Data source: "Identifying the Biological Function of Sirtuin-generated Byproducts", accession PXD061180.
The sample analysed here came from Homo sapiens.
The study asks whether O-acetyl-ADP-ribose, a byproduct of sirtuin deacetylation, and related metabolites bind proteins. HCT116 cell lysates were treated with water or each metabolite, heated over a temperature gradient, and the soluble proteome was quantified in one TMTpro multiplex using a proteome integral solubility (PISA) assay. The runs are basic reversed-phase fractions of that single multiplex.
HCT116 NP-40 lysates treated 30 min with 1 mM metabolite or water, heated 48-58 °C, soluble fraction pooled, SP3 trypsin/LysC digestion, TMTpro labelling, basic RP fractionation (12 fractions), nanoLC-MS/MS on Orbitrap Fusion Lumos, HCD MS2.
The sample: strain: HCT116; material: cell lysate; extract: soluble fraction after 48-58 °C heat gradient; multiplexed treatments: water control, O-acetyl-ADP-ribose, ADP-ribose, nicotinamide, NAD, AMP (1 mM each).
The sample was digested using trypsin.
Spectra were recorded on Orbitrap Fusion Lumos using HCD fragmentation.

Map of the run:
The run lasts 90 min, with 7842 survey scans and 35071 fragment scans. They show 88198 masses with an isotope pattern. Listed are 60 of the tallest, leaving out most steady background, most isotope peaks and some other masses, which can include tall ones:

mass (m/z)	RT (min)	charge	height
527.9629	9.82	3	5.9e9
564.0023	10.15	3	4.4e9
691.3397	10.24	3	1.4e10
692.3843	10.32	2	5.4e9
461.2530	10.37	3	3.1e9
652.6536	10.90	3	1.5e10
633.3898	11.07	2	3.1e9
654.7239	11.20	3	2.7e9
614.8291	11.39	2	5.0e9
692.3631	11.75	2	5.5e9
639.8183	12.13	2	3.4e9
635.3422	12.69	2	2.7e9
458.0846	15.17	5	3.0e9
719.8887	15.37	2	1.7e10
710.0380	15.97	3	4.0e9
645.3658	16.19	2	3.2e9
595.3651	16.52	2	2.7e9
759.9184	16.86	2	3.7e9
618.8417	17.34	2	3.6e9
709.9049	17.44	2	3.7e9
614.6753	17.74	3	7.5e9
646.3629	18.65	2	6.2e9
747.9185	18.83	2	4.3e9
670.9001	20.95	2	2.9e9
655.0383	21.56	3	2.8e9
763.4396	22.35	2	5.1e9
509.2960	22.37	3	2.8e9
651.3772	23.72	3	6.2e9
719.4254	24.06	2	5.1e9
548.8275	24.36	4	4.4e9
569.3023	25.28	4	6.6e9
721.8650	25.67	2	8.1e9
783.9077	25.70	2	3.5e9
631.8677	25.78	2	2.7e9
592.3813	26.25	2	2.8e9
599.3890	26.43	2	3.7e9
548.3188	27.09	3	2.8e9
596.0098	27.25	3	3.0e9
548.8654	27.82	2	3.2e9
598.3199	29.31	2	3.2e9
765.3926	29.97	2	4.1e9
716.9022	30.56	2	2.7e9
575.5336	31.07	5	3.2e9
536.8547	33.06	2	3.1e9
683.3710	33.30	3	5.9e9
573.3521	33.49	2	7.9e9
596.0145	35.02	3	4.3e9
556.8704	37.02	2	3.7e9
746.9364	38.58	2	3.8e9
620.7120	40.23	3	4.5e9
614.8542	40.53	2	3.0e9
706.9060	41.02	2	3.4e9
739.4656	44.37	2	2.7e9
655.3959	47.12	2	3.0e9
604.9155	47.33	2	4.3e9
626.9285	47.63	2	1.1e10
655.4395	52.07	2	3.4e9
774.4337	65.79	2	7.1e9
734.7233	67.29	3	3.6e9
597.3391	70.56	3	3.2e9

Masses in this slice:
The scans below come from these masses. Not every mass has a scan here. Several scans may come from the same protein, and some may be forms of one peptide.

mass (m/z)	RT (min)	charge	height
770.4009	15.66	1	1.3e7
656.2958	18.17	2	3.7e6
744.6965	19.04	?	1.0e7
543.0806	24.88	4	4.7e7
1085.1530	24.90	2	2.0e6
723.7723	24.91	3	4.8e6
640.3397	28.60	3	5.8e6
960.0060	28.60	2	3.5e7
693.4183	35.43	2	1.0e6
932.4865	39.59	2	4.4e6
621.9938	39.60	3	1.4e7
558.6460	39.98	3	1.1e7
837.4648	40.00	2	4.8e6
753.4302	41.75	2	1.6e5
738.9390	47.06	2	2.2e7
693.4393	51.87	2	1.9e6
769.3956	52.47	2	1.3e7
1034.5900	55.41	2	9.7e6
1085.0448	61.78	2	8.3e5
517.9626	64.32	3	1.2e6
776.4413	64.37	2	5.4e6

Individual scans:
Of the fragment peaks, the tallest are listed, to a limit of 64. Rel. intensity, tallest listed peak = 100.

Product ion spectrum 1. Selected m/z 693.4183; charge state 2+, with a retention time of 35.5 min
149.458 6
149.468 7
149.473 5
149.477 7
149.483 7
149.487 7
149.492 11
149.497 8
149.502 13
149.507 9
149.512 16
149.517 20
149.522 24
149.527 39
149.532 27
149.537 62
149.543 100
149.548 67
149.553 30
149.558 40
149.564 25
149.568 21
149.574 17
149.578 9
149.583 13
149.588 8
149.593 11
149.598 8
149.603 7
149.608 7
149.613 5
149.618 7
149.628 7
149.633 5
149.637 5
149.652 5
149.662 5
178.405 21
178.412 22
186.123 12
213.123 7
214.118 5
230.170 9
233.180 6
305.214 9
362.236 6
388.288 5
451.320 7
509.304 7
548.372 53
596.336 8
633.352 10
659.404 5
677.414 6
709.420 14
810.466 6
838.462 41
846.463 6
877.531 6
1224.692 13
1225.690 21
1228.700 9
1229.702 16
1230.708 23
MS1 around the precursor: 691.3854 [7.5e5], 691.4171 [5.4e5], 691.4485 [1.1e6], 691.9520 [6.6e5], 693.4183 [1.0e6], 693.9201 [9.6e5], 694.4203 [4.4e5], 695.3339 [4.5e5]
Top hit: (tmtpro)-GFSLEPK(tmtpro), probability 0.99
From: Armadillo repeat-containing X-linked protein 5 (ARMCX5, Q6P1M9)
Ions assigned: intact tag = 305.214, b1 = 362.236, y1 = 451.320, b2 = 509.304, y2 = 548.372, b3 = 596.336, y3-H2O = 659.404, y3 = 677.414, b4 = 709.420, a5 = 810.466, b5 = 838.462, y5 = 877.531

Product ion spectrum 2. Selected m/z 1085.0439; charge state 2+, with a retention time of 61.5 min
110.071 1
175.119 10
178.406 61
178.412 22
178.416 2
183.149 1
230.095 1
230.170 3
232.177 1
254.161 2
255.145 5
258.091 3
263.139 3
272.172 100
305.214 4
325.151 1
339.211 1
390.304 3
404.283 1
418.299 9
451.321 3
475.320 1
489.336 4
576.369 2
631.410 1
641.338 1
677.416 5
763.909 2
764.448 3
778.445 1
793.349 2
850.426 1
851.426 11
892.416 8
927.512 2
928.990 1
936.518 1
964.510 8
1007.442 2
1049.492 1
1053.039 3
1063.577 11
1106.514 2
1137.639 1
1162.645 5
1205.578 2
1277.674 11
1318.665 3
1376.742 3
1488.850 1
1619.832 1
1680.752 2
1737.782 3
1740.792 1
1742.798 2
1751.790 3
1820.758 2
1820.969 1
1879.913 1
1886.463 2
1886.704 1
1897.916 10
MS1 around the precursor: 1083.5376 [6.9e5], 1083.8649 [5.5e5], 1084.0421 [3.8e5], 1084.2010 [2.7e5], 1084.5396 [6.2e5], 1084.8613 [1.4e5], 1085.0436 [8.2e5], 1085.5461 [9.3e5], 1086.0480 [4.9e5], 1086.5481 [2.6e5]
Top hit: (tmtpro)-LASC(cam)DIVVDVGGEYDPR, probability 0.99
From: MYG1 exonuclease (MYG1, Q9HB07)
Ions assigned: y1 = 175.119, y2-H2O = 254.161, y2-NH3 = 255.145, y2 = 272.172, intact tag = 305.214, a1 = 390.304, b1 = 418.299, b2 = 489.336, b3 = 576.369, y7 = 793.349, b5 = 851.426, y8 = 892.416, a6 = 936.518, b6 = 964.510, y9 = 1007.442, b7 = 1063.577, y10 = 1106.514, b8 = 1162.645, y11 = 1205.578, b9 = 1277.674, y12 = 1318.665, b10 = 1376.742, b13 = 1619.832, y15 = 1680.752, y16 = 1751.790, b15-H2O = 1879.913, b15 = 1897.916

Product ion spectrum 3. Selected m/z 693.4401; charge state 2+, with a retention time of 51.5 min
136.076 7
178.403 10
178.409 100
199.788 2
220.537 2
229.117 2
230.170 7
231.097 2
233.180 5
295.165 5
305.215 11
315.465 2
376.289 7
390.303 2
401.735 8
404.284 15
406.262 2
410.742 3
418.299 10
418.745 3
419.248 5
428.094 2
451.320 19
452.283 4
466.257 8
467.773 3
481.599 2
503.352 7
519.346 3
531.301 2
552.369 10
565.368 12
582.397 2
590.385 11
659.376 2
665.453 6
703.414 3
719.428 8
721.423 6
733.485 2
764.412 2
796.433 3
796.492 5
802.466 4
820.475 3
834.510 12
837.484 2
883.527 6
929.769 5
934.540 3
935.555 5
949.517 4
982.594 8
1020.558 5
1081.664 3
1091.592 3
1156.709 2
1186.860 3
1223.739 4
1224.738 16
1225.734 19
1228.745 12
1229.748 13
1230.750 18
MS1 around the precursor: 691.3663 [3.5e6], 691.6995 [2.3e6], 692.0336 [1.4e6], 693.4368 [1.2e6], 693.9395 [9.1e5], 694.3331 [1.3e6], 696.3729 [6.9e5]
Top hit: (tmtpro)-VVSMLTK(tmtpro), probability 0.99
From: Caspase-7 (CASP7, P55210)
Ions assigned: intact tag = 305.215, a1 = 376.289, b1 = 404.284, y1 = 451.320, b2 = 503.352, y2 = 552.369, b3 = 590.385, y3 = 665.453, b4-H2O = 703.414, b4 = 721.423, y4 = 796.492, b5 = 834.510, y5 = 883.527, b6 = 935.555, y6 = 982.594

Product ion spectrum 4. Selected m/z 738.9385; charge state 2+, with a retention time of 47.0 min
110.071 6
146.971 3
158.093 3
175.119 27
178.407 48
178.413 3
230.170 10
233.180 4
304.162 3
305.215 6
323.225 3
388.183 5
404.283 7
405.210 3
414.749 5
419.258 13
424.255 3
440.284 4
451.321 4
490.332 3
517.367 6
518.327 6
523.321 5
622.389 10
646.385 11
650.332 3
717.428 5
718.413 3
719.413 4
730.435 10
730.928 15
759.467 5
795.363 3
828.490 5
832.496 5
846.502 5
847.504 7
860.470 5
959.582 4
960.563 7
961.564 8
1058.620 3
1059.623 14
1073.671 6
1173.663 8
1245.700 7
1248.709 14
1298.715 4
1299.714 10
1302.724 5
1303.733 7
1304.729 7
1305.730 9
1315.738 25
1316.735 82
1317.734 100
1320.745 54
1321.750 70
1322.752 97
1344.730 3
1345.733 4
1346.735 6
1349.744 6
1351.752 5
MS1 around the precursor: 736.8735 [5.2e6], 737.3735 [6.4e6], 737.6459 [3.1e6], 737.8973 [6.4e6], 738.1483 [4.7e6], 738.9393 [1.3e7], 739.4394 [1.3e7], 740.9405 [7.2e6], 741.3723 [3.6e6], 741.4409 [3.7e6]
Top hit: (tmtpro)-NVQLSLLTER, probability 0.90
From: Double-strand break repair protein MRE11 (MRE11, P49959)
Ions assigned: y1-NH3 = 158.093, y1 = 175.119, y2 = 304.162, intact tag = 305.215, y3-NH3 = 388.183, y3 = 405.210, b1 = 419.258, a2 = 490.332, b2 = 518.327, b3 = 646.385, y6 = 718.413, b4 = 759.467, b5-H2O = 828.490, b5 = 846.502, b6 = 959.582, y9 = 1058.620

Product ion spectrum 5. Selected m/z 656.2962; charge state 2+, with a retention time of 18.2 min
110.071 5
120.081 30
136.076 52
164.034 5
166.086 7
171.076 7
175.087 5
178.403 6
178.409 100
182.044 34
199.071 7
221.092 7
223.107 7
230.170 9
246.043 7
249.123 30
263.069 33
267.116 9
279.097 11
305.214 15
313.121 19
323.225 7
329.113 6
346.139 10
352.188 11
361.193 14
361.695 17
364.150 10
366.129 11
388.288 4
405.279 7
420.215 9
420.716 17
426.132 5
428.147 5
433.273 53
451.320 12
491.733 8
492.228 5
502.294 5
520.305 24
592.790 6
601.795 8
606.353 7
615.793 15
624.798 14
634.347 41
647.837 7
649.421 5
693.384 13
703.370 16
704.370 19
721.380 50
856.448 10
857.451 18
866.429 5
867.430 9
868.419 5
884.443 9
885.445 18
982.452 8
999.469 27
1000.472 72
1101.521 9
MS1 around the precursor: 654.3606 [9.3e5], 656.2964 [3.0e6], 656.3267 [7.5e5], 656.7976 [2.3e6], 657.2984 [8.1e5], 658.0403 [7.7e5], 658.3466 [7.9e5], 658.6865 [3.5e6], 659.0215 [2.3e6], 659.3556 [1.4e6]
Top hit: (tmtpro)-QSNSYDM(ox)F, probability 0.99
From: Aspartate--tRNA ligase, cytoplasmic (DARS1, P14868)
Ions assigned: immonium F = 120.081, immonium Y = 136.076, y1 = 166.086, y2-CH4SO = 249.123, intact tag = 305.214, y2 = 313.121, y3-CH4SO = 364.150, SYD internal = 366.129, a1 = 405.279, YDM(ox) internal = 426.132, y3 = 428.147, b1 = 433.273, b2-H2O = 502.294, b2 = 520.305, a3 = 606.353, b3 = 634.347, a4 = 693.384, b4-H2O = 703.370, b4 = 721.380, a5 = 856.448, b5-H2O = 866.429, b5 = 884.443, b6-NH3 = 982.452, b6 = 999.469

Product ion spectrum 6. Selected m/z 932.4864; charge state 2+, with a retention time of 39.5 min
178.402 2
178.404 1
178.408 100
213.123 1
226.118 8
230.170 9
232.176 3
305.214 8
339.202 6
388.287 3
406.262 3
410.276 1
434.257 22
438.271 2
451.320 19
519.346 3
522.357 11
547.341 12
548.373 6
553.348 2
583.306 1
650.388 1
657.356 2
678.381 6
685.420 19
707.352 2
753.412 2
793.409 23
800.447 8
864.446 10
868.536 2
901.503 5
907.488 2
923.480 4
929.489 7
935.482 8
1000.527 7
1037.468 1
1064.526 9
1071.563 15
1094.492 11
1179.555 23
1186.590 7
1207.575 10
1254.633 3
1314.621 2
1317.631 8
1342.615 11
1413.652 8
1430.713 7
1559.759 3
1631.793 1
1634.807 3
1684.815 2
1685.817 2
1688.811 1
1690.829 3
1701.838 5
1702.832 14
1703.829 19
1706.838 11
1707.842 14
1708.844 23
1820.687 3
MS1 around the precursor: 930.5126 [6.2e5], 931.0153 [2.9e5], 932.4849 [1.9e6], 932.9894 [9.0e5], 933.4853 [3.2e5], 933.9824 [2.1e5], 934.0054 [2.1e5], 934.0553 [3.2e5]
Top hit: (tmtpro)-EIMDAAEDYAK(tmtpro), probability 0.99
From: Aspartate--tRNA ligase, cytoplasmic (DARS1, P14868)
Ions assigned: intact tag = 305.214, a1 = 406.262, b1 = 434.257, y1 = 451.320, a2 = 519.346, y2 = 522.357, b2 = 547.341, a3 = 650.388, b3 = 678.381, y3 = 685.420, y10-NH3²⁺ = 707.352, b4 = 793.409, y4 = 800.447, b5 = 864.446, a6 = 907.488, parent-H2O²⁺ = 923.480, y5 = 929.489, b6 = 935.482, y6 = 1000.527, b7 = 1064.526, y7 = 1071.563, b8 = 1179.555, y8 = 1186.590, a9 = 1314.621, y9 = 1317.631, b9 = 1342.615, b10 = 1413.652, y10 = 1430.713

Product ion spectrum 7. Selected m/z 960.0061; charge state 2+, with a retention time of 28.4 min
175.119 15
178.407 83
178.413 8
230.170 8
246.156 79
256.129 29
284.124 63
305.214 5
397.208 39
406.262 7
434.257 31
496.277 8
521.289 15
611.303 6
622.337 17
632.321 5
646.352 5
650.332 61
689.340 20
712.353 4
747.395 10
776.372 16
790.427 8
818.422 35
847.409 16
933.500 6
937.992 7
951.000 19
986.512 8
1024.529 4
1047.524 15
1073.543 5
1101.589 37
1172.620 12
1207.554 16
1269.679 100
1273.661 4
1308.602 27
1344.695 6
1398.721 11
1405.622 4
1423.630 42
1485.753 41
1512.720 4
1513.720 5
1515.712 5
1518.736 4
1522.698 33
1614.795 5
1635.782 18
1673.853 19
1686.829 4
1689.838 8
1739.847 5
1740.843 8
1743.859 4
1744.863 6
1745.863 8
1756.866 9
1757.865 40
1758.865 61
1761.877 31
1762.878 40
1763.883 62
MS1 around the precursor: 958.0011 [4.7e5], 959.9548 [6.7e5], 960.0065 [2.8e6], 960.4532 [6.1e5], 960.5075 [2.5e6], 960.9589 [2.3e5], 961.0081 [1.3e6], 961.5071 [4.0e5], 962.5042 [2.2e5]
Top hit: (tmtpro)-ESEPAPASVTALTDAR, probability 0.99
From: Heat shock factor protein 1 (HSF1, Q00613)
Ions assigned: y1 = 175.119, y2 = 246.156, PAS internal = 256.129, intact tag = 305.214, a1 = 406.262, b1 = 434.257, b2 = 521.289, a3 = 622.337, b3-H2O = 632.321, y6 = 646.352, b3 = 650.332, a5 = 790.427, b5 = 818.422, y9 = 933.500, parent-H2O²⁺ = 951.000, b7 = 986.512, b8 = 1073.543, y11 = 1101.589, b9 = 1172.620, y13 = 1269.679, b10 = 1273.661, b11 = 1344.695, y14 = 1398.721, y15 = 1485.753, b14 = 1673.853

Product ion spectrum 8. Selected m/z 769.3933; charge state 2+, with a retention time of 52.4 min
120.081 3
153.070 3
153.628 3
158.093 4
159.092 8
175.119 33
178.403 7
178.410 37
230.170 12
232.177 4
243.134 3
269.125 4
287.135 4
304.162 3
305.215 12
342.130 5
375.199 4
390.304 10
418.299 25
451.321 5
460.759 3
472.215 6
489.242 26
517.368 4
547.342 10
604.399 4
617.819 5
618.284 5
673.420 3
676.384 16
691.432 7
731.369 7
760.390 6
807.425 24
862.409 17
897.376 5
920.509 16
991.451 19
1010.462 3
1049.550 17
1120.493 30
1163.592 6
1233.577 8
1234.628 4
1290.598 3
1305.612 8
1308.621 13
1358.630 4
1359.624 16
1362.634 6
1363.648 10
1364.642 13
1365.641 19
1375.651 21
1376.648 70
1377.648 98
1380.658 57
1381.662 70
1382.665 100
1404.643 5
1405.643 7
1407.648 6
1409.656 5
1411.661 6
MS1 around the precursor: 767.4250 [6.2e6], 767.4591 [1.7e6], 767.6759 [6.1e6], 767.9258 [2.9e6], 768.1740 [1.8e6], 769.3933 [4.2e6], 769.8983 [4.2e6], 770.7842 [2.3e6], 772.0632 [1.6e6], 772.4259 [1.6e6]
Top hit: (tmtpro)-IEEMLENAER, probability 0.99
From: Double-strand break repair protein MRE11 (MRE11, P49959)
Ions assigned: y1-NH3 = 158.093, y1 = 175.119, y2-NH3 = 287.135, y2 = 304.162, intact tag = 305.215, y3 = 375.199, a1 = 390.304, b1 = 418.299, y4-NH3 = 472.215, y4 = 489.242, b2 = 547.342, y5 = 618.284, b3 = 676.384, y6 = 731.369, parent-H2O²⁺ = 760.390, b4 = 807.425, y7 = 862.409, b5 = 920.509, y8 = 991.451, b6 = 1049.550, y9 = 1120.493, b7 = 1163.592, b8 = 1234.628

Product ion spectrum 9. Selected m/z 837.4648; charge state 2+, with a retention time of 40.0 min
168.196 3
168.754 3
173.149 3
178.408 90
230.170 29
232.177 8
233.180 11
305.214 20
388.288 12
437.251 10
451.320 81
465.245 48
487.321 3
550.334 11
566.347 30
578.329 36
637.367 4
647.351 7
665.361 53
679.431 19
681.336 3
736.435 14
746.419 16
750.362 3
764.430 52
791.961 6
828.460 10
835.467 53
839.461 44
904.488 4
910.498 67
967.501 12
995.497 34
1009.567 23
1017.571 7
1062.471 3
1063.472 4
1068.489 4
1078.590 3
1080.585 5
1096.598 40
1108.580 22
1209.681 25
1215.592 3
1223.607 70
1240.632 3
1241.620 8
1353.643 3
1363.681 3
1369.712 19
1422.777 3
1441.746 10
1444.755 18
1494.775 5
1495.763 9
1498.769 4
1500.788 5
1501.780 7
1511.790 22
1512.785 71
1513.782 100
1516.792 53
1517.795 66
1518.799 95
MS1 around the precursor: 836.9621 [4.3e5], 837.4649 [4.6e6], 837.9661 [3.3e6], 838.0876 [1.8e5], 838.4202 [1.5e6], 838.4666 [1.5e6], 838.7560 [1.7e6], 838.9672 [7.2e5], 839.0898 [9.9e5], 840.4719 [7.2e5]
Top hit: (tmtpro)-C(cam)LSVAC(cam)LDK(tmtpro), probability 0.99
From: Heat shock factor protein 1 (HSF1, Q00613)
Ions assigned: intact tag = 305.214, a1 = 437.251, y1 = 451.320, b1 = 465.245, a2 = 550.334, y2 = 566.347, b2 = 578.329, a3 = 637.367, b3-H2O = 647.351, b3 = 665.361, y3 = 679.431, a4 = 736.435, b4-H2O = 746.419, b4 = 764.430, parent-H2O²⁺ = 828.460, b5 = 835.467, y4 = 839.461, y5 = 910.498, a6 = 967.501, b6 = 995.497, y6 = 1009.567, y7-H2O = 1078.590, a7 = 1080.585, y7 = 1096.598, b7 = 1108.580, y8 = 1209.681, b8 = 1223.607

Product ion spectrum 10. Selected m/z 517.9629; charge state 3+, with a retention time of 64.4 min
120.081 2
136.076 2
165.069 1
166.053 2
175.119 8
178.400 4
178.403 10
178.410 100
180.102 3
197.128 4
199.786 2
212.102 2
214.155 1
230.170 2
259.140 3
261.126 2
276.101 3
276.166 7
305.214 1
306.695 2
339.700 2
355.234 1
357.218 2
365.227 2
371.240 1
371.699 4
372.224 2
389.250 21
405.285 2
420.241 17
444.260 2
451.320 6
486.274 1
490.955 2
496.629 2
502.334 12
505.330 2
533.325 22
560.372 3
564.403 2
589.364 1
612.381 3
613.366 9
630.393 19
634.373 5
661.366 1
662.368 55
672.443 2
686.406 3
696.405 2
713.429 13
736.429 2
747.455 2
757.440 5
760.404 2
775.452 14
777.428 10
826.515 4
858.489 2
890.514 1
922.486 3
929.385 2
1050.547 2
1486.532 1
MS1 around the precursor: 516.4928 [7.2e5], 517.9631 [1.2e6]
Top hit: (tmtpro)-DLEIM(ox)QILTR, probability 0.99
From: Caspase-7 (CASP7, P55210)
Ions assigned: y1 = 175.119, y2-NH3 = 259.140, IM(ox) internal = 261.126, M(ox)Q internal = 276.101, y2 = 276.166, intact tag = 305.214, y5-H2O²⁺ = 306.695, QIL internal = 355.234, y3-H2O = 371.240, y3-NH3 = 372.224, y3 = 389.250, b1 = 420.241, parent-CH4SO³⁺ = 496.629, y4 = 502.334, a2 = 505.330, b2 = 533.325, y5-H2O = 612.381, y5-NH3 = 613.366, y5 = 630.393, a3 = 634.373, b3 = 662.368, y6-CH4SO = 713.429, a4 = 747.455, b4-H2O = 757.440, y6-NH3 = 760.404, b4 = 775.452, y6 = 777.428, y7-CH4SO = 826.515, b5-CH4SO = 858.489, y7 = 890.514, b5 = 922.486, b6 = 1050.547

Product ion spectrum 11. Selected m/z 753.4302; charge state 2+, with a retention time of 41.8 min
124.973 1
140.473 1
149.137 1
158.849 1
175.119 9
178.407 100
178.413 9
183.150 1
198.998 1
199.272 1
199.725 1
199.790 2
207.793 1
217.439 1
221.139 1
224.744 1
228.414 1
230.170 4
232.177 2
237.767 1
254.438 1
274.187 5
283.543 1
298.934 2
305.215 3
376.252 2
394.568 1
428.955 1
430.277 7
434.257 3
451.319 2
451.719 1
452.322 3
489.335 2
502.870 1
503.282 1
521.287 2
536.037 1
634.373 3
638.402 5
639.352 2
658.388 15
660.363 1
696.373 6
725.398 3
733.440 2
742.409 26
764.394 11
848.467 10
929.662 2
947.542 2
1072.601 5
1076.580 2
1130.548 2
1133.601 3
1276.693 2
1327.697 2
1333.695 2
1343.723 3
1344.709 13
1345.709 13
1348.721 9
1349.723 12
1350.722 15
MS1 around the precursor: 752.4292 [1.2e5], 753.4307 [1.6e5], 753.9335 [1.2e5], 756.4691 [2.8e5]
Top hit: (tmtpro)-ESIVDVEGVVR, probability 0.99
From: Aspartate--tRNA ligase, cytoplasmic (DARS1, P14868)
Ions assigned: y1 = 175.119, y2 = 274.187, intact tag = 305.215, y4 = 430.277, b1 = 434.257, b2-H2O = 503.282, b2 = 521.287, b3 = 634.373, y6 = 658.388, b4 = 733.440, b5 = 848.467, b6 = 947.542, y10 = 1072.601, b7 = 1076.580, b8 = 1133.601

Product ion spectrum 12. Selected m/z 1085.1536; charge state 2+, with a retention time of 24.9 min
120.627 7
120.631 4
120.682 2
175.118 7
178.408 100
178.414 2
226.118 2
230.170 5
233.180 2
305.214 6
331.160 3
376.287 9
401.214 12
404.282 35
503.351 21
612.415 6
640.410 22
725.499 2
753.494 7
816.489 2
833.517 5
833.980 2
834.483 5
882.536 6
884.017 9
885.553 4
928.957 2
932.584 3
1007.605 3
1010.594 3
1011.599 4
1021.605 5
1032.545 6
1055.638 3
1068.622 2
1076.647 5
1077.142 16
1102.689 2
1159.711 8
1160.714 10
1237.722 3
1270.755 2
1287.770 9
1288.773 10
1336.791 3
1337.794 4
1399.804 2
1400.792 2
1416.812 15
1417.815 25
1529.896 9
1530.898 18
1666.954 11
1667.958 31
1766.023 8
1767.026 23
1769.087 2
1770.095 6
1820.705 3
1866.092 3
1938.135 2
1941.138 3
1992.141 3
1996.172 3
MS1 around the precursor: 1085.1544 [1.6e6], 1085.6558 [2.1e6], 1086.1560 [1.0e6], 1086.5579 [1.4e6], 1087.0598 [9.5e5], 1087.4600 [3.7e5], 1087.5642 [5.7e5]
Top hit: (tmtpro)-VVHIEQGGLVK(tmtpro)PER, probability 0.99
From: Heat shock factor protein 1 (HSF1, Q00613)
Ions assigned: y1 = 175.118, intact tag = 305.214, a1 = 376.287, y3 = 401.214, b1 = 404.282, b2 = 503.351, a3 = 612.415, b3 = 640.410, a4 = 725.499, b4 = 753.494, y4-NH3 = 816.489, y4 = 833.517, y12²⁺ = 833.980, b5 = 882.536, y5 = 932.584, b6 = 1010.594, b6 iso1 = 1011.599, parent-NH3²⁺ = 1076.647, y7 = 1102.689, y8 = 1159.711, y8 iso1 = 1160.714, b9 = 1237.722, y9 = 1287.770, y9 iso1 = 1288.773, b10 = 1336.791, y10 = 1416.812, y10 iso1 = 1417.815, y11 = 1529.896, y12 = 1666.954, y13 = 1766.023, b11 = 1769.087

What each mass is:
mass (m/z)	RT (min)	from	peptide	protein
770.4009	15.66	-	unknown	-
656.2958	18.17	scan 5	(tmtpro)-QSNSYDM(ox)F	DARS1
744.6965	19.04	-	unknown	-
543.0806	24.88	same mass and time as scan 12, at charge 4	(tmtpro)-VVHIEQGGLVK(tmtpro)PER	HSF1
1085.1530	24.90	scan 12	(tmtpro)-VVHIEQGGLVK(tmtpro)PER	HSF1
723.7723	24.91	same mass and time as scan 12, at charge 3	(tmtpro)-VVHIEQGGLVK(tmtpro)PER	HSF1
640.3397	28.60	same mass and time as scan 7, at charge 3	(tmtpro)-ESEPAPASVTALTDAR	HSF1
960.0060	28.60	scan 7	(tmtpro)-ESEPAPASVTALTDAR	HSF1
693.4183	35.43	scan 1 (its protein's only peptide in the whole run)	(tmtpro)-GFSLEPK(tmtpro)	ARMCX5 (rests on one peptide)
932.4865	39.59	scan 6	(tmtpro)-EIMDAAEDYAK(tmtpro)	DARS1
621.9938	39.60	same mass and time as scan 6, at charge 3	(tmtpro)-EIMDAAEDYAK(tmtpro)	DARS1
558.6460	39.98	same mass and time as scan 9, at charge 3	(tmtpro)-C(cam)LSVAC(cam)LDK(tmtpro)	HSF1
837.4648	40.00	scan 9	(tmtpro)-C(cam)LSVAC(cam)LDK(tmtpro)	HSF1
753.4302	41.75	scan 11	(tmtpro)-ESIVDVEGVVR	DARS1
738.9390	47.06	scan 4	(tmtpro)-NVQLSLLTER	MRE11
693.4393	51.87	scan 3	(tmtpro)-VVSMLTK(tmtpro)	CASP7
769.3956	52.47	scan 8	(tmtpro)-IEEMLENAER	MRE11
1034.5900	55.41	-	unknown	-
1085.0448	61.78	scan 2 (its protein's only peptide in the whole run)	(tmtpro)-LASC(cam)DIVVDVGGEYDPR	MYG1 (rests on one peptide)
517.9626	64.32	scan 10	(tmtpro)-DLEIM(ox)QILTR	CASP7
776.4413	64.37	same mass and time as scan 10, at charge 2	(tmtpro)-DLEIM(ox)QILTR	CASP7

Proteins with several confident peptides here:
- Scans 3 and 10: 2 peptides of Caspase-7 (CASP7, P55210). These scans cover residues 255-264 and 291-297 of its 303 residues.
- Scans 4 and 8: 2 peptides of Double-strand break repair protein MRE11 (MRE11, P49959). These scans cover residues 340-349 and 443-452 of its 708 residues.
- Scans 5, 6 and 11: 3 peptides of Aspartate--tRNA ligase, cytoplasmic (DARS1, P14868). These scans cover residues 16-26, 111-121 and 412-419 of its 501 residues.
- Scans 7, 9 and 12: 3 peptides of Heat shock factor protein 1 (HSF1, Q00613). These scans cover residues 81-94, 337-352 and 373-381 of its 529 residues.